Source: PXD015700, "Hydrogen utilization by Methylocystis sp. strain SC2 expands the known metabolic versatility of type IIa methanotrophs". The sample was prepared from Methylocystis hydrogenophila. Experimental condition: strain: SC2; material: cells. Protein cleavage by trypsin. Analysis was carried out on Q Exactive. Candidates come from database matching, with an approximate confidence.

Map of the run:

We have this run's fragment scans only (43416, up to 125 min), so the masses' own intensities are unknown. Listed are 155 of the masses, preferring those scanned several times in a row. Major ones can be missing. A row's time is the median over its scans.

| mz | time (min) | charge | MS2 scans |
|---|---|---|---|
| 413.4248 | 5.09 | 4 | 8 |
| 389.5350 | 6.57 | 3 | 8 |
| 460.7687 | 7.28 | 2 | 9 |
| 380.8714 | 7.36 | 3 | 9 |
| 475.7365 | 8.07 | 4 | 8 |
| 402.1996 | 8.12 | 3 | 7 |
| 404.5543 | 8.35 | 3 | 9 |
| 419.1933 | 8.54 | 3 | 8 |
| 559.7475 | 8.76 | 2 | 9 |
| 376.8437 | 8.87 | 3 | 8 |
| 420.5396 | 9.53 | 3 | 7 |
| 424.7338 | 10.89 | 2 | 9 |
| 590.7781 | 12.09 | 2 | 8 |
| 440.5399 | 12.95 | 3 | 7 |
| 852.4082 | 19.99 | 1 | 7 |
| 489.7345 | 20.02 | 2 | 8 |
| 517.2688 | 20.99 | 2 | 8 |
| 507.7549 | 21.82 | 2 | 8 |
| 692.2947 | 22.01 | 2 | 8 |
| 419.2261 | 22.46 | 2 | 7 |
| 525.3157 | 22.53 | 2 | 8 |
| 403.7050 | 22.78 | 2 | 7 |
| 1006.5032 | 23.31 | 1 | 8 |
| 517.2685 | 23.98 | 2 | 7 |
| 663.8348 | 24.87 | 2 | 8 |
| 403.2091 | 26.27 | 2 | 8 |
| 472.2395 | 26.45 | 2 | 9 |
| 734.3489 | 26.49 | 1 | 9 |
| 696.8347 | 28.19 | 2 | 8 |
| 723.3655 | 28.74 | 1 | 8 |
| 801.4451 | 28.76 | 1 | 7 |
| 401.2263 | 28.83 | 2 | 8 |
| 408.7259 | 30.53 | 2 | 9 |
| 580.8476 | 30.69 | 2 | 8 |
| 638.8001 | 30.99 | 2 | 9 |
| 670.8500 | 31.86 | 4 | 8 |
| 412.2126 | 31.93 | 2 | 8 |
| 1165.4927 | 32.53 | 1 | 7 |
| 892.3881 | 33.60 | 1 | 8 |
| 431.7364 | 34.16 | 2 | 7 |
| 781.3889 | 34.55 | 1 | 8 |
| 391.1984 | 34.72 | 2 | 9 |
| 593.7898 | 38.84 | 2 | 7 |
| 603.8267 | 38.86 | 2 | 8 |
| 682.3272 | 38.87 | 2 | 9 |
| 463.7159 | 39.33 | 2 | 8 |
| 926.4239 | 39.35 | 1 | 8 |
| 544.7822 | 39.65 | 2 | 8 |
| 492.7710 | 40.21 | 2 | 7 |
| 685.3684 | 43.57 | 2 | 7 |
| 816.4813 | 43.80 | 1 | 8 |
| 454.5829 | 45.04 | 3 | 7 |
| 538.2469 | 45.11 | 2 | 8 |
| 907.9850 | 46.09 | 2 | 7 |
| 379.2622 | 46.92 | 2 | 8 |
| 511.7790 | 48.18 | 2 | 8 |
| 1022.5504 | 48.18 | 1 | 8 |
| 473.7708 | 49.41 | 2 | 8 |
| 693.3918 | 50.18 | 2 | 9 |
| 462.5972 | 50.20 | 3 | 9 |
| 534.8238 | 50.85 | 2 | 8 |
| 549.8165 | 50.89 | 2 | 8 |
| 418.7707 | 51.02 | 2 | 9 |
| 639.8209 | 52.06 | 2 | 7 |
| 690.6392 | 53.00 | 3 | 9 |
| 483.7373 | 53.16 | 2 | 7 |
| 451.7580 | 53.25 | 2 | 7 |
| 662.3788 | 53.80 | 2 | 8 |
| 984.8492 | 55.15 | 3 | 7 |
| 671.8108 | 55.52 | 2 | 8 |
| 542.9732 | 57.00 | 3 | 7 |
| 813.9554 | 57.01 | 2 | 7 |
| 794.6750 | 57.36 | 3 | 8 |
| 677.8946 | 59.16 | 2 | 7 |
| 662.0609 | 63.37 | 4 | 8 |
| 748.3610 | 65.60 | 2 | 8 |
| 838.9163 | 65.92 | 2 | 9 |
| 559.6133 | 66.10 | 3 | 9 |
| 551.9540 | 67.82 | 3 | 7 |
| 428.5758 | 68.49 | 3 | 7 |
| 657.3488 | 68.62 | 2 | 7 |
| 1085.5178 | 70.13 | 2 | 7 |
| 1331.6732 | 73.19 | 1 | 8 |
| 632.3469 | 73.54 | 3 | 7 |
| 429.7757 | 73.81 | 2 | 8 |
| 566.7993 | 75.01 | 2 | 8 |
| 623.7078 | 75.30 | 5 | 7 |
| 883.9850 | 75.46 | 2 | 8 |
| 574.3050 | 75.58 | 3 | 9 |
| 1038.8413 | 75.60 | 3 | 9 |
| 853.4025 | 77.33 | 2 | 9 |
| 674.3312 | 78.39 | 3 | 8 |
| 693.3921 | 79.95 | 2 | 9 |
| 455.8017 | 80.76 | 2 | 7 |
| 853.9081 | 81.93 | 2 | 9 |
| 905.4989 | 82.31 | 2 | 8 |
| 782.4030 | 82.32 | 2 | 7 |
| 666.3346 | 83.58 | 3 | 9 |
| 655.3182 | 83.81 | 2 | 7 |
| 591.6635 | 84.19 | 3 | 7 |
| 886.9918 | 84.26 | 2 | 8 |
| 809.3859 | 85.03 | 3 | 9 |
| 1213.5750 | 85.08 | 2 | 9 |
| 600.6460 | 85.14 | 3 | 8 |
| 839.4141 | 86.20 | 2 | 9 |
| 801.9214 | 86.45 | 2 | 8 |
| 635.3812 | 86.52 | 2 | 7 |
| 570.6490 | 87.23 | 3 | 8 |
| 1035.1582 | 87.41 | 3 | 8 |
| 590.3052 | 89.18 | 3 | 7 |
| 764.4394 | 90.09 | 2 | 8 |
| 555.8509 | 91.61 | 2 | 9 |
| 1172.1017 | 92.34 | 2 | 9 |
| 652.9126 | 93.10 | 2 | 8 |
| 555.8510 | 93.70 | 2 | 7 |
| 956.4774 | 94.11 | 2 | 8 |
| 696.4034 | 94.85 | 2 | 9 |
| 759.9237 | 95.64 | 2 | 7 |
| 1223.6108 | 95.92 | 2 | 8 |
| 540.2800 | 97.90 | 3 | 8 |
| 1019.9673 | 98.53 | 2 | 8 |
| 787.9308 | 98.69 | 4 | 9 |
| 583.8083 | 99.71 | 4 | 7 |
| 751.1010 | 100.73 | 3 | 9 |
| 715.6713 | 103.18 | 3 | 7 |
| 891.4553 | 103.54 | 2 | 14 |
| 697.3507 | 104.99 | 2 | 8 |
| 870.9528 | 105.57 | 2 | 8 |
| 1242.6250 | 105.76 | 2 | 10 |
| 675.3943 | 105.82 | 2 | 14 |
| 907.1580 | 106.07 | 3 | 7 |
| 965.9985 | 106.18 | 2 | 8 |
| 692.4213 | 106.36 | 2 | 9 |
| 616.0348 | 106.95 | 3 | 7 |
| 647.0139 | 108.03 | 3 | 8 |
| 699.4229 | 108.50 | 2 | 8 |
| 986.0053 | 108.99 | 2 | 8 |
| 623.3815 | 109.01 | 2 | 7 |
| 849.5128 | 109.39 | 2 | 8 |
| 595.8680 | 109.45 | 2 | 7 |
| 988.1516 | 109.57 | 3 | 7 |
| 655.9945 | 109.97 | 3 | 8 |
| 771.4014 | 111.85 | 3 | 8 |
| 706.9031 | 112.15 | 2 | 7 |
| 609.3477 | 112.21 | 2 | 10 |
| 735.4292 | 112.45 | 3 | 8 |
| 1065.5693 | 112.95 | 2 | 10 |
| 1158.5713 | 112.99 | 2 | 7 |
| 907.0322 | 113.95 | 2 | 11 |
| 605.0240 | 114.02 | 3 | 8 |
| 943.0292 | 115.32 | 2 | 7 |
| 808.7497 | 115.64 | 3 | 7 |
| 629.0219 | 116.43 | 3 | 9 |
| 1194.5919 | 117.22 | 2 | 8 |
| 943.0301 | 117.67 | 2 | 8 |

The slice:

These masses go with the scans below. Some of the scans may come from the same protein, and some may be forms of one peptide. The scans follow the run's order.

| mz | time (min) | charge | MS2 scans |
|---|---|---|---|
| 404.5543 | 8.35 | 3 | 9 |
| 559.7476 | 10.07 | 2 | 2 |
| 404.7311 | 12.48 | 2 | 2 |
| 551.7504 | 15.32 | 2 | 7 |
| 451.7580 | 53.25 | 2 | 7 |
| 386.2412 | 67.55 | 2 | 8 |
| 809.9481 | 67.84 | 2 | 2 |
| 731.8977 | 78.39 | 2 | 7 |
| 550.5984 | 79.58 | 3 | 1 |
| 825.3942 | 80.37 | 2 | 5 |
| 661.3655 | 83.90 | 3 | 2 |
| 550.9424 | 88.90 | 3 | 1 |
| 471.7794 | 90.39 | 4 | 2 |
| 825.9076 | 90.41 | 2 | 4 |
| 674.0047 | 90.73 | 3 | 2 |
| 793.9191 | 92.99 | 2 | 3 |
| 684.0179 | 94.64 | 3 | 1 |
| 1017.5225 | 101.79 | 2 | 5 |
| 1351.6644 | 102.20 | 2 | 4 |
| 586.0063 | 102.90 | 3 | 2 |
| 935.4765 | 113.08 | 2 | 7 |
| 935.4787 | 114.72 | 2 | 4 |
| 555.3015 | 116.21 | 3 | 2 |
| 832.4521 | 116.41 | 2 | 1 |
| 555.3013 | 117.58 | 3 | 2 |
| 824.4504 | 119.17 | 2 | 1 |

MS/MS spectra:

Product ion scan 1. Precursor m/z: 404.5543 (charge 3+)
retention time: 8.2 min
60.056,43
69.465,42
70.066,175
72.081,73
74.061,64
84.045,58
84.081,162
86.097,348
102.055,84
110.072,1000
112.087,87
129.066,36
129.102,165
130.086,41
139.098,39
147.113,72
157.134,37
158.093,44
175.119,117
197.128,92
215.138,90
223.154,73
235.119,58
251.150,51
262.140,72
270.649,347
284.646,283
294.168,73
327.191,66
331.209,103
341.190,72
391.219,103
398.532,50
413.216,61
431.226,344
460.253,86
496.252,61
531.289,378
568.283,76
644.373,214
Fragment annotation: {"72.081": "immonium V", "84.045": "immonium E-H2O", "86.097": "immonium L/I", "102.055": "immonium E", "110.072": "immonium H", "112.087": "immonium R-NH3", "158.093": "y(1)-NH3", "175.119": "y(1)", "223.154": "internal-HL-CO", "251.150": "internal-HL", "284.646": "b(4)++", "294.168": "b(2)", "331.209": "y(3)", "341.190": "b(5)++", "391.219": "y(7)++", "413.216": "b(3)-H2O", "431.226": "b(3)", "460.253": "y(4)", "531.289": "y(5)", "568.283": "b(4)", "644.373": "y(6)"}
Possible sequences:
* RHHHLAEGVR - 0.99

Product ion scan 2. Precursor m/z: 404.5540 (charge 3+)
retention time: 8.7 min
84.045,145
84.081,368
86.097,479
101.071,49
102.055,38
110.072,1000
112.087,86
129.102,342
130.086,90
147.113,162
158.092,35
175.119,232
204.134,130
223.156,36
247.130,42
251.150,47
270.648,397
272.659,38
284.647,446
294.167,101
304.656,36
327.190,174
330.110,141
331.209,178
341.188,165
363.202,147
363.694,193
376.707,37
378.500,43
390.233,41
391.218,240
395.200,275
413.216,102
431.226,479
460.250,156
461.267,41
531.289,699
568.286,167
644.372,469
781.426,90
Same precursor as scan 1. The peaks in common include that scan's b(4)++, b(5)++, y(1), y(3), y(4), y(5), y(6) and y(7)++.
Fragment annotation: {"84.045": "immonium E-H2O", "86.097": "immonium L/I", "102.055": "immonium E", "110.072": "immonium H", "112.087": "immonium R-NH3", "158.092": "y(1)-NH3", "175.119": "y(1)", "223.156": "internal-HL-CO", "251.150": "internal-HL", "284.647": "b(4)++", "294.167": "b(2)", "331.209": "y(3)", "341.188": "b(5)++", "376.707": "b(6)++", "391.218": "y(7)++", "413.216": "b(3)-H2O", "431.226": "b(3)", "460.250": "y(4)", "531.289": "y(5)", "568.286": "b(4)", "644.372": "y(6)", "781.426": "y(7)"}
Possible sequences:
* RHHHLAEGVR - 0.99

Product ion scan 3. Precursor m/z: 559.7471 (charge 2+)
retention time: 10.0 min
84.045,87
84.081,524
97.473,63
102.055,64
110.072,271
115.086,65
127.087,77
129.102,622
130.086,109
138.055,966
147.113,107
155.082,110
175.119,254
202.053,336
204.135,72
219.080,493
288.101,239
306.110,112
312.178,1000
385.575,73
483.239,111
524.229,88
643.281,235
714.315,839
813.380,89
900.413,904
Fragment annotation: {"84.045": "immonium E-H2O", "102.055": "immonium E", "110.072": "immonium H", "155.082": "b(2)-CH4SO", "175.119": "y(1)", "219.080": "b(2)", "288.101": "b(3)-H2O", "306.110": "b(3)", "312.178": "y(2)", "524.229": "y(9)++", "643.281": "y(5)", "714.315": "y(6)", "813.380": "y(7)", "900.413": "y(8)"}
Possible sequences:
* AM(+15.99)SVASEDHR - 0.99

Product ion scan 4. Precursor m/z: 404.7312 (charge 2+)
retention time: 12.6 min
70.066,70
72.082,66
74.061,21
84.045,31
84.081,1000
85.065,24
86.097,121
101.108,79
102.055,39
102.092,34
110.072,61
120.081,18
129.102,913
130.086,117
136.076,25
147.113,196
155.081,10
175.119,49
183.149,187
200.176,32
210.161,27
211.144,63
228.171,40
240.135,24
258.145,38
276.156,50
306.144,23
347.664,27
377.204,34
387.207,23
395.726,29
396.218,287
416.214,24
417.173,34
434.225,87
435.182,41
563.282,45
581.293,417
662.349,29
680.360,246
Fragment annotation: {"72.082": "immonium V", "74.061": "immonium T", "84.045": "immonium E-H2O", "84.081": "immonium K-NH3", "101.108": "a(1)", "102.055": "immonium E", "120.081": "immonium F", "129.102": "y(1)-H2O", "130.086": "y(1)-NH3", "147.113": "y(1)", "200.176": "a(2)", "210.161": "b(2)-H2O", "211.144": "b(2)-NH3", "228.171": "b(2)", "258.145": "y(2)-H2O", "276.156": "y(2)", "306.144": "internal-FGT", "377.204": "y(3)", "395.726": "prec-H2O++", "396.218": "prec-NH3++", "416.214": "y(4)-H2O", "434.225": "y(4)", "563.282": "y(5)-H2O", "581.293": "y(5)", "662.349": "b(6)", "680.360": "y(6)"}
Possible sequences:
* KVFGTEK - 0.99

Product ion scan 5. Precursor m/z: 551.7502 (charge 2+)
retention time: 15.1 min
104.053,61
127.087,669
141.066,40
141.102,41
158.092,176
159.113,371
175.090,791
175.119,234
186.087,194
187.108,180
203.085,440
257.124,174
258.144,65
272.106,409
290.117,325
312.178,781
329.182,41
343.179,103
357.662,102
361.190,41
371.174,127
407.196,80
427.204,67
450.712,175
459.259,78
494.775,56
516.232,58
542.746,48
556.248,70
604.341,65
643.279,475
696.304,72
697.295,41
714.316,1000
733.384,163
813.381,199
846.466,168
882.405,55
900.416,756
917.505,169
Against scan 3, this peptide measures about 15.99 Da lighter. Shared peaks include scan 3's y(1), y(2), y(5), y(6), y(7) and y(8). Moved by the same mass, divided by the ion's charge: scan 3's b(2) to 203.085, b(3) to 290.117, y(9)++ to 516.232.
Fragment annotation: {"104.053": "immonium M", "158.092": "y(1)-NH3", "159.113": "internal-SV-CO", "175.090": "a(2)", "175.119": "y(1)", "187.108": "internal-SV", "203.085": "b(2)", "258.144": "internal-SVA", "272.106": "b(3)-H2O", "290.117": "b(3)", "312.178": "y(2)", "357.662": "y(6)++", "371.174": "b(4)-H2O", "407.196": "y(7)++", "427.204": "y(3)", "450.712": "y(8)++", "516.232": "y(9)++", "542.746": "prec-H2O++", "556.248": "y(4)", "643.279": "y(5)", "696.304": "y(6)-H2O", "697.295": "y(6)-NH3", "714.316": "y(6)", "813.381": "y(7)", "882.405": "y(8)-H2O", "900.416": "y(8)"}
Possible sequences:
* AMSVASEDHR - 0.99
Likely also present: NAALEETAKR [z=2] - b(2) 186.087, b(3) 257.124, y(5) 604.341, y(6) 733.384, y(7) 846.466, y(8) 917.505

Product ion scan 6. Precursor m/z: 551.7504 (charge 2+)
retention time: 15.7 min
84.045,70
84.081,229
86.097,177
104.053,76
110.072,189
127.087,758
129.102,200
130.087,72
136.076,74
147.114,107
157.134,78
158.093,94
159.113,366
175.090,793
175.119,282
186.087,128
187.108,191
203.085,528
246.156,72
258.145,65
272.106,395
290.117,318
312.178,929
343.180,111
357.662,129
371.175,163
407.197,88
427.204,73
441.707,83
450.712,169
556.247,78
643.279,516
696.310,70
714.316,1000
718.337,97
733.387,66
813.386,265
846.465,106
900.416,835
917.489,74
Same precursor as scan 5. The peaks in common include scan 5's y(4), y(5), y(6), y(6)++, y(7), y(7)++, y(8) and y(8)++.
Fragment annotation: {"84.045": "immonium E-H2O", "104.053": "immonium M", "110.072": "immonium H", "158.093": "y(1)-NH3", "159.113": "internal-SV-CO", "175.090": "a(2)", "175.119": "y(1)", "187.108": "internal-SV", "203.085": "b(2)", "258.145": "internal-SVA", "272.106": "b(3)-H2O", "290.117": "b(3)", "312.178": "y(2)", "357.662": "y(6)++", "371.175": "b(4)-H2O", "407.197": "y(7)++", "427.204": "y(3)", "441.707": "y(8)-H2O++", "450.712": "y(8)++", "556.247": "y(4)", "643.279": "y(5)", "696.310": "y(6)-H2O", "714.316": "y(6)", "813.386": "y(7)", "900.416": "y(8)"}
Possible sequences:
* AMSVASEDHR - 0.99

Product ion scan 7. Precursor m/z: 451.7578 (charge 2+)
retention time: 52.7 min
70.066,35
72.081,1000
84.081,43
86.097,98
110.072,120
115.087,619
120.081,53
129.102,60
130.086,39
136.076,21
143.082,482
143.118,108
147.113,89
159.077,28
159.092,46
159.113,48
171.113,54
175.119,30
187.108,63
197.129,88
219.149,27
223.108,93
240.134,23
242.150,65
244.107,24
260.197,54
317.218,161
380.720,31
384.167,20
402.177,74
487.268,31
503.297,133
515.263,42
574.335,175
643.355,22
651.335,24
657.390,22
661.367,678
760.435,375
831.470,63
Fragment annotation: {"72.081": "immonium V", "84.081": "immonium K-NH3", "86.097": "immonium L/I", "115.087": "a(2)", "129.102": "y(1)-H2O", "130.086": "y(1)-NH3", "143.082": "b(2)", "143.118": "internal-AV-CO", "147.113": "y(1)", "159.077": "internal-SA", "159.092": "immonium W", "159.113": "internal-VS-CO", "171.113": "internal-AV", "187.108": "internal-VS", "242.150": "b(3)", "244.107": "internal-WG", "260.197": "y(2)", "317.218": "y(3)", "380.720": "y(7)++", "402.177": "internal-SAWG", "503.297": "y(4)", "574.335": "y(5)", "643.355": "y(6)-H2O", "661.367": "y(6)", "760.435": "y(7)", "831.470": "y(8)"}
Possible sequences:
* AAVSAWGLK - 0.99

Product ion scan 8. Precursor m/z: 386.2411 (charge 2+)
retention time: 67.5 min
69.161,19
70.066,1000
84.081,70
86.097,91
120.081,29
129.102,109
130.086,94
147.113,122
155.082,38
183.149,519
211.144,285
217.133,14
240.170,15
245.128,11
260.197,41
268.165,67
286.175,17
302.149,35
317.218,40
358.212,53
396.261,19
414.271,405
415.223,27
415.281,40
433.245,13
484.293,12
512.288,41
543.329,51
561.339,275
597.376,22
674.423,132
Fragment annotation: {"70.066": "immonium P", "84.081": "immonium K-NH3", "86.097": "immonium L/I", "120.081": "immonium F", "129.102": "y(1)-H2O", "130.086": "y(1)-NH3", "147.113": "y(1)", "155.082": "internal-PG", "183.149": "a(2)", "211.144": "b(2)", "217.133": "internal-FP-CO", "245.128": "internal-FP", "260.197": "y(2)", "268.165": "internal-PGL", "302.149": "internal-FPG", "317.218": "y(3)", "358.212": "b(3)", "396.261": "y(4)-H2O", "414.271": "y(4)", "484.293": "a(5)", "512.288": "b(5)", "561.339": "y(5)", "674.423": "y(6)"}
Possible sequences:
* PLFPGLK - 0.99

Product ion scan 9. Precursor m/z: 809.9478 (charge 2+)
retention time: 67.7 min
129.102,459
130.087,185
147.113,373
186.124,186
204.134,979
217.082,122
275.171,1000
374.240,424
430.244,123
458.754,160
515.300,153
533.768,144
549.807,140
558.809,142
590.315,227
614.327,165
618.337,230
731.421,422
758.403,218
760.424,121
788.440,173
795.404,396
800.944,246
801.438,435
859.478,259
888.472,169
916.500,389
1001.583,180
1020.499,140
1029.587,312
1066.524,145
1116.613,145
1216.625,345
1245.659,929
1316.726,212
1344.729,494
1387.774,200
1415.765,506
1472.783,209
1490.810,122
Fragment annotation: {"129.102": "y(1)-H2O", "130.087": "y(1)-NH3", "147.113": "y(1)", "186.124": "y(2)-H2O", "204.134": "y(2)", "217.082": "internal-SE", "275.171": "y(3)", "374.240": "y(4)", "430.244": "b(8)++", "458.754": "b(9)++", "515.300": "b(10)++", "549.807": "b(11)-H2O++", "558.809": "b(11)++", "590.315": "y(6)", "614.327": "b(12)-H2O++", "618.337": "b(5)", "731.421": "b(6)", "760.424": "y(8)", "788.440": "b(7)", "800.944": "prec-H2O++", "801.438": "prec-NH3++", "859.478": "b(8)", "888.472": "y(10)", "916.500": "b(9)", "1001.583": "a(10)", "1029.587": "b(10)", "1116.613": "b(11)", "1245.659": "b(12)", "1316.726": "a(13)", "1344.729": "b(13)", "1387.774": "a(14)", "1415.765": "b(14)", "1472.783": "b(15)"}
Possible sequences:
* RYNLALGAGLSEVAGK - 0.99

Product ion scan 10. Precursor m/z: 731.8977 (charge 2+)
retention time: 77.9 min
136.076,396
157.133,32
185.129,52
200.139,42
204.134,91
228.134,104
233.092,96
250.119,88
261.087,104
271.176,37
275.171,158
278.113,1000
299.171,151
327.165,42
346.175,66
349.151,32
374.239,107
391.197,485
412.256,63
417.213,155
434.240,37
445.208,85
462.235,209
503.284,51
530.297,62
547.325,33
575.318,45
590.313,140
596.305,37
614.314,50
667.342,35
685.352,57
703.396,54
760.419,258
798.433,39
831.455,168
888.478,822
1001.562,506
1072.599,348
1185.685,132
Compared with scan 9, this peptide measures about 156.10 Da lighter. Recurring here: scan 9's y(2), y(3), y(4), y(6), y(8) and y(10). Shifted by that mass: scan 9's b(5) to 462.235 (b(4) here), b(6) to 575.318 (b(5) here).
Fragment annotation: {"136.076": "immonium Y", "157.133": "internal-LA-CO", "185.129": "internal-LA", "200.139": "internal-NL-CO", "204.134": "y(2)", "228.134": "internal-NL", "250.119": "a(2)", "261.087": "b(2)-NH3", "275.171": "y(3)", "278.113": "b(2)", "299.171": "internal-NLA", "374.239": "y(4)", "391.197": "b(3)", "412.256": "internal-NLAL", "434.240": "a(4)", "445.208": "b(4)-NH3", "462.235": "b(4)", "503.284": "y(5)", "547.325": "a(5)", "575.318": "b(5)", "590.313": "y(6)", "703.396": "y(7)", "760.419": "y(8)", "831.455": "y(9)", "888.478": "y(10)", "1001.562": "y(11)", "1072.599": "y(12)", "1185.685": "y(13)"}
Possible sequences:
* YNLALGAGLSEVAGK - 0.99

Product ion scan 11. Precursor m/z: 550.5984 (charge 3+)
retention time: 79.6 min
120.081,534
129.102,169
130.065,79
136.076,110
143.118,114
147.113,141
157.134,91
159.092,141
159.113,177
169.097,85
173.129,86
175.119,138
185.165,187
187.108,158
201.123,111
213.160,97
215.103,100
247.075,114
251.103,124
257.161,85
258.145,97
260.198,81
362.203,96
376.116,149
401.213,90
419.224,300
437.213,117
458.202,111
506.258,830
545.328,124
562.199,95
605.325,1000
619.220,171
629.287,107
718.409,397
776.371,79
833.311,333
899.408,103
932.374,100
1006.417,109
Fragment annotation: {"129.102": "y(1)-H2O", "147.113": "y(1)", "159.092": "immonium W", "159.113": "internal-VS-CO", "169.097": "internal-VS-H2O", "185.165": "internal-VI-CO", "187.108": "internal-VS", "213.160": "internal-VI", "215.103": "internal-VD", "247.075": "b(2)", "257.161": "y(2)-H2O", "258.145": "y(2)-NH3", "362.203": "y(3)", "376.116": "b(3)", "401.213": "y(4)-H2O", "419.224": "y(4)", "458.202": "internal-WGVD", "506.258": "y(5)", "562.199": "b(4)", "605.325": "y(6)", "619.220": "b(5)", "718.409": "y(7)", "833.311": "b(7)", "932.374": "b(8)"}
Possible sequences:
* MDEWGVDVIVSGSQK - 0.99

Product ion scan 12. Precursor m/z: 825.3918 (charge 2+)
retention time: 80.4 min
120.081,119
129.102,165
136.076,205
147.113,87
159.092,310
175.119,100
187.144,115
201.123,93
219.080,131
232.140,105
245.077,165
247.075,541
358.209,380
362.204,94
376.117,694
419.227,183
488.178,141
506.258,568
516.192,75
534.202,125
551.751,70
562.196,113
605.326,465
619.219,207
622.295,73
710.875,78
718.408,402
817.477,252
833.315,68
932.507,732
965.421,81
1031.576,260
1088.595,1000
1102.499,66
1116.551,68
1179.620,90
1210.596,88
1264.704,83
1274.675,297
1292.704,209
The same neutral mass as scan 11, in a different charge state. Shared peaks include that scan's b(5), b(7), y(1), y(3), y(4), y(5), y(6) and y(7).
Fragment annotation: {"129.102": "y(1)-H2O", "147.113": "y(1)", "159.092": "immonium W", "219.080": "a(2)", "245.077": "internal-DE", "247.075": "b(2)", "362.204": "y(3)", "376.117": "b(3)", "419.227": "y(4)", "488.178": "internal-DEWG", "506.258": "y(5)", "534.202": "a(4)", "562.196": "b(4)", "605.326": "y(6)", "619.219": "b(5)", "718.408": "y(7)", "817.477": "y(8)", "833.315": "b(7)", "932.507": "y(9)", "1031.576": "y(10)", "1088.595": "y(11)", "1274.675": "y(12)"}
Possible sequences:
* MDEWGVDVIVSGSQK - 0.99

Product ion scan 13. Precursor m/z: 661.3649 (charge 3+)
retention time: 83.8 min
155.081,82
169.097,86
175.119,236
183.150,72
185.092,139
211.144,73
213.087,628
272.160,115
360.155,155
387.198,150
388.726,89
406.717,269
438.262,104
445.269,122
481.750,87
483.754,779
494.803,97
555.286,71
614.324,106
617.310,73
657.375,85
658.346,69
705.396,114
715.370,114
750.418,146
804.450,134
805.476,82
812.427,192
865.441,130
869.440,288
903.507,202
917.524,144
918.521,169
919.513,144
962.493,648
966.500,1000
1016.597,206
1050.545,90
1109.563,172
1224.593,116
Fragment annotation: {"155.081": "internal-PG", "175.119": "y(1)", "183.150": "a(2)", "185.092": "internal-PD-CO", "211.144": "b(2)", "213.087": "internal-PD", "387.198": "y(3)", "406.717": "y(7)++", "483.754": "y(9)++", "614.324": "y(5)", "657.375": "b(6)", "715.370": "y(6)", "812.427": "y(7)", "869.440": "y(8)", "917.524": "b(8)", "966.500": "y(9)", "1016.597": "b(9)"}
Possible sequences:
* IPGKNFLFVPGPTNLPDR - 0.99

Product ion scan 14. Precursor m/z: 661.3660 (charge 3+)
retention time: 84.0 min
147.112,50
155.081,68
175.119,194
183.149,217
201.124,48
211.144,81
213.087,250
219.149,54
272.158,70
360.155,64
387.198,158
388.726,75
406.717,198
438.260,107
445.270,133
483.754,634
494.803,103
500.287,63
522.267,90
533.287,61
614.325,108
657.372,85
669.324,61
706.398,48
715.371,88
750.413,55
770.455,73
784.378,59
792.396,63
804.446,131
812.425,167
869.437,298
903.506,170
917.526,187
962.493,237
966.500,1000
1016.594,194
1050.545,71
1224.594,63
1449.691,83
Same precursor as scan 13 and at about the same time. Shared peaks include scan 13's y(1), y(3), y(5), y(6), y(7), y(7)++, y(9) and y(9)++.
Fragment annotation: {"155.081": "internal-PG", "175.119": "y(1)", "183.149": "a(2)", "211.144": "b(2)", "213.087": "internal-PD", "387.198": "y(3)", "406.717": "y(7)++", "483.754": "y(9)++", "500.287": "y(4)", "522.267": "internal-NFLF", "533.287": "y(10)++", "614.325": "y(5)", "657.372": "b(6)", "715.371": "y(6)", "770.455": "b(7)", "812.425": "y(7)", "917.526": "b(8)", "966.500": "y(9)", "1016.594": "b(9)"}
Possible sequences:
* IPGKNFLFVPGPTNLPDR - 0.99

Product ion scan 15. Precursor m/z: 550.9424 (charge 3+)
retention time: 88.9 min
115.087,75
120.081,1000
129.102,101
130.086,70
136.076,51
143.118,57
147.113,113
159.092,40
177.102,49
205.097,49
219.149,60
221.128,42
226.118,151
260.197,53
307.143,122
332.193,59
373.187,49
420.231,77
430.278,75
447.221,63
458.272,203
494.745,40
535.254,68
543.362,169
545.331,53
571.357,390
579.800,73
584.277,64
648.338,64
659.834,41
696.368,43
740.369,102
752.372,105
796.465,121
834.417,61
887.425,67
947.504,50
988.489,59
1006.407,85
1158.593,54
Fragment annotation: {"120.081": "immonium F", "129.102": "y(1)-H2O", "130.086": "y(1)-NH3", "147.113": "y(1)", "159.092": "immonium W", "177.102": "a(2)", "205.097": "b(2)", "307.143": "y(2)", "420.231": "y(3)", "535.254": "y(4)", "648.338": "y(5)", "659.834": "y(10)++", "752.372": "y(12)++", "834.417": "y(6)", "947.504": "y(7)"}
Possible sequences:
* FGQFSHLWIDLC(+57.02)K - 0.99

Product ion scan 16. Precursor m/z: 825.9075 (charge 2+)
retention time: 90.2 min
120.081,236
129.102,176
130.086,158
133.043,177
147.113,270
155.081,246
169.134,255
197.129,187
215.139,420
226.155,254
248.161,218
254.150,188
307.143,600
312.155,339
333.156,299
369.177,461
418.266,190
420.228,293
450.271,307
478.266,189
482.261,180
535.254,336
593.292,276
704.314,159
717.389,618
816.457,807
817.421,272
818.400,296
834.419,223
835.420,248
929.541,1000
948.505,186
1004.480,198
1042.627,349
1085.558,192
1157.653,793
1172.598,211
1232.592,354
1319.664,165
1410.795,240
Same neutral mass as scan 15, in a different charge state. The peaks in common include scan 15's y(1), y(2), y(3), y(4) and y(6).
Fragment annotation: {"120.081": "immonium F", "129.102": "y(1)-H2O", "130.086": "y(1)-NH3", "133.043": "immonium C(cam)", "147.113": "y(1)", "307.143": "y(2)", "333.156": "b(3)", "420.228": "y(3)", "535.254": "y(4)", "704.314": "b(6)", "834.419": "y(6)"}
Possible sequences:
* FGQFSHLWIDLC(+57.02)K - 0.99

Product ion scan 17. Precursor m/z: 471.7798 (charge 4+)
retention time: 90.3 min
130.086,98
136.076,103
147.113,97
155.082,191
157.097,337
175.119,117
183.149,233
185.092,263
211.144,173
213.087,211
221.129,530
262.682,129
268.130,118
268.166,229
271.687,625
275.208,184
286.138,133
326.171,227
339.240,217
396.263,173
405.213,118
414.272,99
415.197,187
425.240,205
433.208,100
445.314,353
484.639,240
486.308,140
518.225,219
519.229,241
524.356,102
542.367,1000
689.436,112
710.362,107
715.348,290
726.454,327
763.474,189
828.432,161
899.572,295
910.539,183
Fragment annotation: {"130.086": "y(1)-NH3", "147.113": "y(1)", "155.082": "internal-PG", "157.097": "a(2)", "183.149": "internal-PL-CO", "185.092": "b(2)", "211.144": "internal-PL", "213.087": "internal-PD", "268.130": "b(3)-H2O", "268.166": "internal-PGL", "271.687": "y(5)++", "275.208": "y(2)", "286.138": "b(3)", "326.171": "internal-PDL", "339.240": "internal-KPL", "396.263": "internal-PGLK", "405.213": "a(4)", "415.197": "b(4)-H2O", "425.240": "internal-PDLV", "433.208": "b(4)", "445.314": "y(4)", "484.639": "y(13)+++", "486.308": "internal-KPLF", "542.367": "y(5)", "689.436": "y(6)", "726.454": "y(13)++", "899.572": "y(8)"}
Possible sequences:
* SPTFPDLVKPLFPGLKK - 0.99

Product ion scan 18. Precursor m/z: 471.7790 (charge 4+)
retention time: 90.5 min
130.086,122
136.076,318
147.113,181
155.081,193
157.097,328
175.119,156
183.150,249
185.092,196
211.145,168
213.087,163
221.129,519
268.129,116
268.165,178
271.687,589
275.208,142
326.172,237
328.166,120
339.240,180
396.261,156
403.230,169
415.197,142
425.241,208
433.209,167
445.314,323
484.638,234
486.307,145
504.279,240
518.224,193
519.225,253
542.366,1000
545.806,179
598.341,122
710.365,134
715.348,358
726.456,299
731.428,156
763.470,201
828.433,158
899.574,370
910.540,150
Same precursor as scan 17 and at about the same time. Shared peaks include that scan's y(1), y(2), y(4), y(5), y(5)++, y(8), y(13)++ and y(13)+++.
Fragment annotation: {"130.086": "y(1)-NH3", "147.113": "y(1)", "155.081": "internal-PG", "157.097": "a(2)", "183.150": "internal-PL-CO", "185.092": "b(2)", "211.145": "internal-PL", "213.087": "internal-PD", "268.129": "b(3)-H2O", "268.165": "internal-PGL", "271.687": "y(5)++", "275.208": "y(2)", "326.172": "internal-PDL", "339.240": "internal-KPL", "396.261": "internal-PGLK", "415.197": "b(4)-H2O", "425.241": "internal-PDLV", "433.209": "b(4)", "445.314": "y(4)", "484.638": "y(13)+++", "486.307": "internal-KPLF", "542.366": "y(5)", "598.341": "b(11)++", "726.456": "y(13)++", "899.574": "y(8)"}
Possible sequences:
* SPTFPDLVKPLFPGLKK - 0.99

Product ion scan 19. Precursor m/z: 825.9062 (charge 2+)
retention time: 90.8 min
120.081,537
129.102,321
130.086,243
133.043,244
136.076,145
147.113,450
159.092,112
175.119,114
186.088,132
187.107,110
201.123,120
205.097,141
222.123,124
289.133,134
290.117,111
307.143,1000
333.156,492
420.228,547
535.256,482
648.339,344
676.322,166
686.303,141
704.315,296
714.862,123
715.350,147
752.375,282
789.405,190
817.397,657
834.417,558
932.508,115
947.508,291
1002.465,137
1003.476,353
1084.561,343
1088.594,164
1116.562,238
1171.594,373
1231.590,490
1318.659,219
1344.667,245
The same precursor as scan 16. Shared peaks include scan 16's b(3), b(6), y(1), y(2), y(3), y(4) and y(6).
Fragment annotation: {"120.081": "immonium F", "129.102": "y(1)-H2O", "130.086": "y(1)-NH3", "133.043": "immonium C(cam)", "147.113": "y(1)", "159.092": "immonium W", "186.088": "internal-GQ", "205.097": "b(2)", "289.133": "y(2)-H2O", "290.117": "y(2)-NH3", "307.143": "y(2)", "333.156": "b(3)", "420.228": "y(3)", "535.256": "y(4)", "648.339": "y(5)", "676.322": "a(6)", "686.303": "b(6)-H2O", "704.315": "b(6)", "714.862": "y(11)-H2O++", "715.350": "y(11)-NH3++", "752.375": "y(12)++", "789.405": "a(7)", "817.397": "b(7)", "834.417": "y(6)", "947.508": "y(7)", "1003.476": "b(8)", "1084.561": "y(8)", "1116.562": "b(9)", "1171.594": "y(9)", "1231.590": "b(10)", "1318.659": "y(10)", "1344.667": "b(11)"}
Possible sequences:
* FGQFSHLWIDLC(+57.02)K - 0.99

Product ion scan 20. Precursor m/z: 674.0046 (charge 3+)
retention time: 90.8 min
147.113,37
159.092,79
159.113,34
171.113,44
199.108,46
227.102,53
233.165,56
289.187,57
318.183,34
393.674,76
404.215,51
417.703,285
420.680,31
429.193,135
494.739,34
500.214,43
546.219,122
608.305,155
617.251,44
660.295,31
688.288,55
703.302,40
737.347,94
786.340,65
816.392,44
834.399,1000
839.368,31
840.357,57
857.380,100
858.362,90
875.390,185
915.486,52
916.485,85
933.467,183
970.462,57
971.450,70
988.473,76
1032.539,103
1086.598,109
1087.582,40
Fragment annotation: {"147.113": "y(1)", "159.092": "immonium W", "199.108": "internal-PE-CO", "227.102": "internal-PE", "289.187": "y(3)", "404.215": "y(4)", "417.703": "y(8)++", "546.219": "internal-PEGFD", "608.305": "y(6)", "703.302": "b(6)", "737.347": "y(7)", "786.340": "b(7)-H2O", "816.392": "y(8)-H2O", "834.399": "y(8)", "857.380": "b(8)-H2O", "858.362": "b(8)-NH3", "875.390": "b(8)", "933.467": "y(9)", "970.462": "b(9)-H2O", "971.450": "b(9)-NH3", "988.473": "b(9)", "1032.539": "y(10)"}
Possible sequences:
* WNSDTVTAIVVPEGFDAAK - 0.99

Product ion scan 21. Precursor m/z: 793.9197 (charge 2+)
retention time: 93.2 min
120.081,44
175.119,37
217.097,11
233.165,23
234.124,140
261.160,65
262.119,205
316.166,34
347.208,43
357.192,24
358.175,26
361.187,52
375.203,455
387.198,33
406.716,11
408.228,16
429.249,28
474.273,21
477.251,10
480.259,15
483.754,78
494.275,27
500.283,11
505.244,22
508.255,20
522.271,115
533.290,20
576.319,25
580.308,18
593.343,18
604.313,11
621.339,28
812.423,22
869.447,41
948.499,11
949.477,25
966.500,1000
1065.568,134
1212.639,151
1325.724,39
Relative to scan 13, this peptide measures about 395.25 Da lighter. Shared peaks include scan 13's y(1), y(3), y(7), y(7)++, y(8), y(9) and y(9)++. Moved by the same mass: scan 13's b(8) to 522.271 (b(4) here), b(9) to 621.339 (b(5) here).
Fragment annotation: {"120.081": "immonium F", "175.119": "y(1)", "233.165": "internal-FL-CO", "234.124": "a(2)", "261.160": "internal-FL", "262.119": "b(2)", "347.208": "a(3)", "357.192": "b(3)-H2O", "358.175": "b(3)-NH3", "375.203": "b(3)", "387.198": "y(3)", "406.716": "y(7)++", "408.228": "internal-FLF", "483.754": "y(9)++", "494.275": "a(4)", "500.283": "y(4)", "505.244": "b(4)-NH3", "522.271": "b(4)", "533.290": "y(10)++", "580.308": "internal-PGPTNL", "593.343": "a(5)", "604.313": "b(5)-NH3", "621.339": "b(5)", "812.423": "y(7)", "869.447": "y(8)", "948.499": "y(9)-H2O", "949.477": "y(9)-NH3", "966.500": "y(9)", "1065.568": "y(10)", "1212.639": "y(11)", "1325.724": "y(12)"}
Possible sequences:
* NFLFVPGPTNLPDR - 0.99

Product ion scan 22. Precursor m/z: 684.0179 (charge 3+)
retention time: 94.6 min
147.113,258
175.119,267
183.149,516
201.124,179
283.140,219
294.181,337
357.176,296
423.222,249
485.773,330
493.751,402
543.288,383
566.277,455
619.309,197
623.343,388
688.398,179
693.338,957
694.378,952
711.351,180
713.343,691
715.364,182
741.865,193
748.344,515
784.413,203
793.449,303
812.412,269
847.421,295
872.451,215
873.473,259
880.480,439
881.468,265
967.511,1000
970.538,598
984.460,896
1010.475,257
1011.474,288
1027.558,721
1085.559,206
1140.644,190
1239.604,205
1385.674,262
Fragment annotation: {"147.113": "y(1)", "201.124": "internal-SL", "294.181": "y(2)", "357.176": "b(6)++", "423.222": "y(3)", "566.277": "b(5)", "623.343": "y(5)", "694.378": "y(6)", "713.343": "b(6)", "784.413": "a(7)", "793.449": "y(7)", "812.412": "b(7)", "880.480": "y(8)", "967.511": "y(9)", "984.460": "b(9)"}
Possible sequences:
* HPAM(+15.99)LFVDGVSSVASLEFK - 0.99

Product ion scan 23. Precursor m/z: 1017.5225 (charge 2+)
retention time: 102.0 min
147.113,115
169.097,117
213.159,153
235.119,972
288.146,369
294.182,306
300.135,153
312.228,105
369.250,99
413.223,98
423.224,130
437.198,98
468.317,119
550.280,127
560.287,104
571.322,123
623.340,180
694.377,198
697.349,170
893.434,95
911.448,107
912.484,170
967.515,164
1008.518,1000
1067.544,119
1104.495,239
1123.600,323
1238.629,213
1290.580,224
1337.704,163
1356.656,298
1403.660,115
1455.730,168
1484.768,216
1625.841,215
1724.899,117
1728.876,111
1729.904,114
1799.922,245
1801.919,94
Relative to scan 22, this peptide measures about 16.00 Da lighter. Shared peaks include scan 22's y(1), y(2), y(3), y(5), y(6) and y(9). Moved by the same mass: that scan's b(5) to 550.280, b(6) to 697.349.
Fragment annotation: {"147.113": "y(1)", "169.097": "internal-PA", "235.119": "b(2)", "288.146": "b(3)-H2O", "294.182": "y(2)", "300.135": "internal-PAM", "413.223": "internal-PAML", "423.224": "y(3)", "437.198": "b(4)", "550.280": "b(5)", "560.287": "internal-PAMLF", "623.340": "y(5)", "694.377": "y(6)", "697.349": "b(6)", "893.434": "b(8)-H2O", "911.448": "b(8)", "967.515": "y(9)", "1008.518": "prec-H2O++", "1067.544": "b(10)", "1123.600": "y(11)", "1238.629": "y(12)", "1337.704": "y(13)", "1484.768": "y(14)", "1728.876": "y(16)", "1799.922": "y(17)"}
Possible sequences:
* HPAMLFVDGVSSVASLEFK - 0.99

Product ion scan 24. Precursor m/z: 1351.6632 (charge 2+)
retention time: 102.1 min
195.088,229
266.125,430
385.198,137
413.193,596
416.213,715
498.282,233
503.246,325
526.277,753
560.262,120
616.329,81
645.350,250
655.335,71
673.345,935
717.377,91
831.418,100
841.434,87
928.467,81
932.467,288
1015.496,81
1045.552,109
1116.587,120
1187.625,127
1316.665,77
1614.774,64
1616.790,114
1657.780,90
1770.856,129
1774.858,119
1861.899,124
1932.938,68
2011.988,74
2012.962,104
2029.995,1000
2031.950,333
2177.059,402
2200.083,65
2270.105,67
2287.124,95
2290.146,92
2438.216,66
Fragment annotation: {"195.088": "b(2)", "266.125": "b(3)", "385.198": "a(4)", "413.193": "b(4)", "416.213": "y(4)", "498.282": "a(5)", "503.246": "y(5)", "526.277": "b(5)", "616.329": "y(6)", "645.350": "a(6)", "655.335": "b(6)-H2O", "673.345": "b(6)", "717.377": "y(7)", "831.418": "y(8)", "841.434": "b(8)", "928.467": "b(9)", "932.467": "y(9)", "1015.496": "y(21)++", "1045.552": "y(10)", "1116.587": "y(11)", "1187.625": "y(12)", "1316.665": "y(13)", "1616.790": "y(16)", "1657.780": "b(17)", "1770.856": "b(18)", "1774.858": "y(18)", "1861.899": "y(19)", "1932.938": "y(20)", "2012.962": "y(21)-NH3", "2029.995": "y(21)", "2177.059": "y(22)", "2200.083": "b(22)", "2270.105": "b(23)-NH3", "2287.124": "b(23)", "2290.146": "y(23)"}
Possible sequences:
* GHAFIFPASGTGGWEAAITNTLSPGDK - 0.99

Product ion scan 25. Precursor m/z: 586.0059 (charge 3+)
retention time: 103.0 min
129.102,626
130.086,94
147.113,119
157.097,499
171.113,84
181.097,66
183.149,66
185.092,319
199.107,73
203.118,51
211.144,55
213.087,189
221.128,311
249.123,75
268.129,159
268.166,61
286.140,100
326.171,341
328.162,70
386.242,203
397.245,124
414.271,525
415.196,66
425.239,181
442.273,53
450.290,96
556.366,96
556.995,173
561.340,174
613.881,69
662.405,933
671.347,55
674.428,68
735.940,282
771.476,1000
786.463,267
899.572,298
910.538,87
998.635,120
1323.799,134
Compared with scan 18, the neutral mass is about 128.09 Da lighter. Shared peaks include scan 18's b(2) and y(1). Shifted by that mass, divided by the ion's charge: scan 18's y(5) to 414.271 (y(4) here), y(8) to 771.476 (y(7) here), y(13)++ to 662.405 (y(12)++ here).
Fragment annotation: {"129.102": "y(1)-H2O", "130.086": "y(1)-NH3", "147.113": "y(1)", "157.097": "a(2)", "171.113": "internal-GL", "181.097": "internal-PT-H2O", "183.149": "internal-PL-CO", "185.092": "b(2)", "199.107": "internal-PT", "211.144": "internal-PL", "213.087": "internal-PD", "221.128": "internal-TF-CO", "249.123": "internal-TF", "268.129": "b(3)-H2O", "268.166": "internal-PGL", "286.140": "b(3)", "326.171": "internal-PDL", "386.242": "y(7)++", "397.245": "y(4)-NH3", "414.271": "y(4)", "415.196": "b(4)-H2O", "425.239": "internal-PDLV", "450.290": "y(8)++", "556.366": "y(10)++", "556.995": "y(15)+++", "561.340": "y(5)", "613.881": "y(11)++", "662.405": "y(12)++", "674.428": "y(6)", "735.940": "y(13)++", "771.476": "y(7)", "786.463": "y(14)++", "899.572": "y(8)", "998.635": "y(9)", "1323.799": "y(12)"}
Possible sequences:
* SPTFPDLVKPLFPGLK - 0.99

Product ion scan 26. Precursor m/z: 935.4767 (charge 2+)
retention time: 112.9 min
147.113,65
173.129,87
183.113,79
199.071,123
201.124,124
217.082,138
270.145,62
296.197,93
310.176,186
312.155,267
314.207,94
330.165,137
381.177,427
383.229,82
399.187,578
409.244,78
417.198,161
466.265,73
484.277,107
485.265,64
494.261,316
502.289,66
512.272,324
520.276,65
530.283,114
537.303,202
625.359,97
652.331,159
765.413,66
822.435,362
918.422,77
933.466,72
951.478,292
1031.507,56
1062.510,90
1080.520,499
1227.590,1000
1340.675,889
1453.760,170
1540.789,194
Fragment annotation: {"147.113": "y(1)", "173.129": "internal-SL-CO", "183.113": "internal-SL-H2O", "199.071": "b(2)-H2O", "201.124": "internal-SL", "217.082": "b(2)", "296.197": "internal-LSI-H2O", "310.176": "y(2)", "312.155": "b(3)-H2O", "314.207": "internal-LSI", "330.165": "b(3)", "399.187": "b(4)-H2O", "409.244": "y(3)", "417.198": "b(4)", "502.289": "a(5)", "512.272": "b(5)-H2O", "520.276": "y(4)-NH3", "530.283": "b(5)", "537.303": "y(4)", "625.359": "b(6)-H2O", "652.331": "y(5)", "765.413": "y(6)", "822.435": "y(7)", "933.466": "y(8)-H2O", "951.478": "y(8)", "1062.510": "y(9)-H2O", "1080.520": "y(9)", "1227.590": "y(10)", "1340.675": "y(11)", "1453.760": "y(12)", "1540.789": "y(13)"}
Possible sequences:
* ESLSILFEEGLDQVYK - 0.99

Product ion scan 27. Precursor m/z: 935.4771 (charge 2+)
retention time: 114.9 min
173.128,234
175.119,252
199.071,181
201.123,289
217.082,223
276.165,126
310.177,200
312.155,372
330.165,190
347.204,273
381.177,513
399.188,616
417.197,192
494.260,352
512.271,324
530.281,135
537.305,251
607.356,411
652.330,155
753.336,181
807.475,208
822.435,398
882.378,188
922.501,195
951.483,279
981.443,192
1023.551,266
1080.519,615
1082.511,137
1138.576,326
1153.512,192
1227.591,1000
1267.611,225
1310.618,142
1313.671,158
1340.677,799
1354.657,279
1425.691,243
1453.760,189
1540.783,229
The same precursor as scan 26, but 2 min later. Shared peaks include that scan's y(5), y(7), y(8), y(9), y(10), y(11), y(12) and y(13).
Fragment annotation: {"173.128": "internal-SL-CO", "199.071": "b(2)-H2O", "201.123": "internal-SL", "217.082": "b(2)", "310.177": "y(2)", "312.155": "b(3)-H2O", "330.165": "b(3)", "399.188": "b(4)-H2O", "417.197": "b(4)", "512.271": "b(5)-H2O", "530.281": "b(5)", "537.305": "y(4)", "652.330": "y(5)", "822.435": "y(7)", "951.483": "y(8)", "1080.519": "y(9)", "1227.591": "y(10)", "1340.677": "y(11)", "1453.760": "y(12)", "1540.783": "y(13)"}
Possible sequences:
* ESLSILFEEGLDQVYK - 0.99

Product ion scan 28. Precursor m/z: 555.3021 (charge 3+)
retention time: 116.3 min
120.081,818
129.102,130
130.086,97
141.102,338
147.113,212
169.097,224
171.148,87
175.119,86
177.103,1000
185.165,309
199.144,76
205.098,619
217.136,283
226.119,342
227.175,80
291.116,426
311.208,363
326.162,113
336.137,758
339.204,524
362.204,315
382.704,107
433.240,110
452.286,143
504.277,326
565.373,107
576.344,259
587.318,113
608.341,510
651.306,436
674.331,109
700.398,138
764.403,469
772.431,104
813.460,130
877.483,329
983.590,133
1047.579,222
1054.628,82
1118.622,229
Fragment annotation: {"120.081": "immonium F", "129.102": "y(1)-H2O", "130.086": "y(1)-NH3", "141.102": "internal-PA-CO", "147.113": "y(1)", "169.097": "internal-PA", "177.103": "a(2)", "205.098": "b(2)", "226.119": "internal-PAG", "227.175": "internal-LL", "326.162": "y(6)++", "336.137": "b(3)", "339.204": "internal-LPAG", "362.204": "y(3)", "382.704": "y(7)++", "433.240": "y(4)", "452.286": "internal-PAGLL", "504.277": "y(5)", "565.373": "internal-PAGLLL", "576.344": "y(12)-CH4SO++", "587.318": "y(6)-CH4SO", "608.341": "y(12)++", "651.306": "y(6)", "674.331": "b(7)", "700.398": "y(7)-CH4SO", "764.403": "y(7)", "877.483": "y(8)", "983.590": "y(10)-CH4SO", "1047.579": "y(10)", "1054.628": "y(11)-CH4SO", "1118.622": "y(11)"}
Possible sequences:
* GFMLPAGLLLM(+15.99)AASQK - 0.99

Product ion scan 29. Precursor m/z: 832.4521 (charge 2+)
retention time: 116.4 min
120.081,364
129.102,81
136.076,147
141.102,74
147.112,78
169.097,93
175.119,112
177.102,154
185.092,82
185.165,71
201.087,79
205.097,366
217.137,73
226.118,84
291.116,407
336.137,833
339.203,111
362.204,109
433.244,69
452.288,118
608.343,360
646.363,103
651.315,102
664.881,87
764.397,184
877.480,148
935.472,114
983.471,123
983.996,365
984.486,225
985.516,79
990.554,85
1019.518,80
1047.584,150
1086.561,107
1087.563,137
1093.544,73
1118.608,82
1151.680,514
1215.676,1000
Same neutral mass as scan 28, at another charge and at about the same time. Shared peaks include that scan's y(3), y(4), y(6), y(7), y(8), y(10), y(11) and y(12)++.
Fragment annotation: {"120.081": "immonium F", "129.102": "y(1)-H2O", "141.102": "internal-PA-CO", "147.112": "y(1)", "169.097": "internal-PA", "177.102": "a(2)", "205.097": "b(2)", "226.118": "internal-PAG", "336.137": "b(3)", "339.203": "internal-LPAG", "362.204": "y(3)", "433.244": "y(4)", "452.288": "internal-PAGLL", "608.343": "y(12)++", "651.315": "y(6)", "664.881": "y(13)++", "764.397": "y(7)", "877.480": "y(8)", "990.554": "y(9)", "1047.584": "y(10)", "1118.608": "y(11)", "1151.680": "y(12)-CH4SO", "1215.676": "y(12)"}
Possible sequences:
* GFMLPAGLLLM(+15.99)AASQK - 0.99

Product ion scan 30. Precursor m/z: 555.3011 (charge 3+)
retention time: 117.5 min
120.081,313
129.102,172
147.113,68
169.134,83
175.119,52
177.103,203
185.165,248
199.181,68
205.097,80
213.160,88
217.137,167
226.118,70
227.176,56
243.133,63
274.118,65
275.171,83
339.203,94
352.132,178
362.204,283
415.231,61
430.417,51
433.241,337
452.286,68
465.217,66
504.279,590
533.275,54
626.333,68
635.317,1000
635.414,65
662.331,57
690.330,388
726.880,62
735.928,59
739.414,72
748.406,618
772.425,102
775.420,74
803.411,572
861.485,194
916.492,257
Same precursor as scan 28. A modification may sit on another residue here, which would move the fragments between the two sites. The peaks in common include that scan's b(2), y(1), y(3), y(4) and y(5).
Fragment annotation: {"120.081": "immonium F", "129.102": "y(1)-H2O", "147.113": "y(1)", "177.103": "a(2)", "199.181": "internal-LL-CO", "205.097": "b(2)", "226.118": "internal-PAG", "227.176": "internal-LL", "275.171": "y(2)", "339.203": "internal-LPAG", "352.132": "b(3)", "362.204": "y(3)", "415.231": "y(4)-H2O", "433.241": "y(4)", "452.286": "internal-PAGLL", "465.217": "b(4)", "504.279": "y(5)", "626.333": "b(7)-CH4SO", "635.317": "y(6)", "662.331": "a(7)", "690.330": "b(7)", "739.414": "b(8)-CH4SO", "748.406": "y(7)", "775.420": "a(8)", "803.411": "b(8)", "861.485": "y(8)", "916.492": "b(9)"}
Possible sequences:
* GFM(+15.99)LPAGLLLMAASQK - 0.99

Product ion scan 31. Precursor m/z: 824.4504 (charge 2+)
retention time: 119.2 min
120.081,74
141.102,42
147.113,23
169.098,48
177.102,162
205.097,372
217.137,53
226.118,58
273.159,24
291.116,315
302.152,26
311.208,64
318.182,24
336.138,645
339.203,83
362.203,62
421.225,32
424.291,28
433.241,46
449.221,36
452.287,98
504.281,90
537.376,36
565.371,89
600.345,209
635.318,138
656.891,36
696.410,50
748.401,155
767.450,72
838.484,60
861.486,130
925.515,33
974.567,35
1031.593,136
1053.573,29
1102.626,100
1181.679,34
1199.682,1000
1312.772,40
Against scan 30, this peptide measures about 16.00 Da lighter. The peaks in common include that scan's b(2), y(1), y(3), y(4), y(5), y(6), y(7) and y(8). Moved by the same mass: that scan's b(3) to 336.138, b(4) to 449.221.
Fragment annotation: {"120.081": "immonium F", "141.102": "internal-PA-CO", "147.113": "y(1)", "169.098": "internal-PA", "177.102": "a(2)", "205.097": "b(2)", "226.118": "internal-PAG", "336.138": "b(3)", "339.203": "internal-LPAG", "362.203": "y(3)", "421.225": "a(4)", "433.241": "y(4)", "449.221": "b(4)", "452.287": "internal-PAGLL", "504.281": "y(5)", "565.371": "internal-PAGLLL", "600.345": "y(12)++", "635.318": "y(6)", "656.891": "y(13)++", "748.401": "y(7)", "861.486": "y(8)", "974.567": "y(9)", "1031.593": "y(10)", "1102.626": "y(11)", "1181.679": "y(12)-H2O", "1199.682": "y(12)", "1312.772": "y(13)"}
Possible sequences:
* GFMLPAGLLLMAASQK - 0.99

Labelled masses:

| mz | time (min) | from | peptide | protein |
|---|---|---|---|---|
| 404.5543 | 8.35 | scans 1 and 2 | RHHHLAEGVR | Serine--glyoxylate aminotransferase (A0A3G8M626) |
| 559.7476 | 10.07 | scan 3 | AM(+15.99)SVASEDHR | Serine--glyoxylate aminotransferase (A0A3G8M626) |
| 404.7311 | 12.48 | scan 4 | KVFGTEK | a variant or close relative of Serine--glyoxylate aminotransferase (A0A3G8M626) |
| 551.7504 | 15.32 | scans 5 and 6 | AMSVASEDHR | Serine--glyoxylate aminotransferase (A0A3G8M626) |
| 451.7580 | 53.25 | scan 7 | AAVSAWGLK | Serine--glyoxylate aminotransferase (A0A3G8M626) |
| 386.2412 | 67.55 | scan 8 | PLFPGLK | Serine--glyoxylate aminotransferase (A0A3G8M626) |
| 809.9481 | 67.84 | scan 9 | RYNLALGAGLSEVAGK | Serine--glyoxylate aminotransferase (A0A3G8M626) |
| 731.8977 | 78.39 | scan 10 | YNLALGAGLSEVAGK | Serine--glyoxylate aminotransferase (A0A3G8M626) |
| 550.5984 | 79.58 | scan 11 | MDEWGVDVIVSGSQK | Serine--glyoxylate aminotransferase (A0A3G8M626) |
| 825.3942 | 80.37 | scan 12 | MDEWGVDVIVSGSQK | Serine--glyoxylate aminotransferase (A0A3G8M626) |
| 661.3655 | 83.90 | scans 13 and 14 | IPGKNFLFVPGPTNLPDR | Serine--glyoxylate aminotransferase (A0A3G8M626) |
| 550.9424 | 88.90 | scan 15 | FGQFSHLWIDLC(+57.02)K | Serine--glyoxylate aminotransferase (A0A3G8M626) |
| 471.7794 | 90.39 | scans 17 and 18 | SPTFPDLVKPLFPGLKK | Serine--glyoxylate aminotransferase (A0A3G8M626) |
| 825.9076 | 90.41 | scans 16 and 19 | FGQFSHLWIDLC(+57.02)K | Serine--glyoxylate aminotransferase (A0A3G8M626) |
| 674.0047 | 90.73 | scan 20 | WNSDTVTAIVVPEGFDAAK | Serine--glyoxylate aminotransferase (A0A3G8M626) |
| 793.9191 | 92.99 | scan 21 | NFLFVPGPTNLPDR | Serine--glyoxylate aminotransferase (A0A3G8M626) |
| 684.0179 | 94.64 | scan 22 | HPAM(+15.99)LFVDGVSSVASLEFK | a variant or close relative of Serine--glyoxylate aminotransferase (A0A3G8M626) |
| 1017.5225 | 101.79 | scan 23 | HPAMLFVDGVSSVASLEFK | a variant or close relative of Serine--glyoxylate aminotransferase (A0A3G8M626) |
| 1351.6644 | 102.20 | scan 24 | GHAFIFPASGTGGWEAAITNTLSPGDK | Serine--glyoxylate aminotransferase (A0A3G8M626) |
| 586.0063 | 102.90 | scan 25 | SPTFPDLVKPLFPGLK | Serine--glyoxylate aminotransferase (A0A3G8M626) |
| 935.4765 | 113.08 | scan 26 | ESLSILFEEGLDQVYK | Serine--glyoxylate aminotransferase (A0A3G8M626) |
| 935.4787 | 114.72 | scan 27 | ESLSILFEEGLDQVYK | Serine--glyoxylate aminotransferase (A0A3G8M626) |
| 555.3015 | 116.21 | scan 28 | GFMLPAGLLLM(+15.99)AASQK | Serine--glyoxylate aminotransferase (A0A3G8M626) |
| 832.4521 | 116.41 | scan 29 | GFMLPAGLLLM(+15.99)AASQK | Serine--glyoxylate aminotransferase (A0A3G8M626) |
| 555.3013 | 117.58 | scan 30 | GFM(+15.99)LPAGLLLMAASQK | Serine--glyoxylate aminotransferase (A0A3G8M626) |
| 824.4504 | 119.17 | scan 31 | GFMLPAGLLLMAASQK | Serine--glyoxylate aminotransferase (A0A3G8M626) |

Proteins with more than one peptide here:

- Scans 1, 2, 3, 4, 5, 6, 7, 8, 9, 10, 11, 12, 13, 14, 15, 16, 17, 18, 19, 20, 21, 22, 23, 24, 25, 26, 27, 28, 29, 30 and 31: 18 peptides of Serine--glyoxylate aminotransferase (EHO51_12220, A0A3G8M626, Methylocystis rosea) or of its close relatives.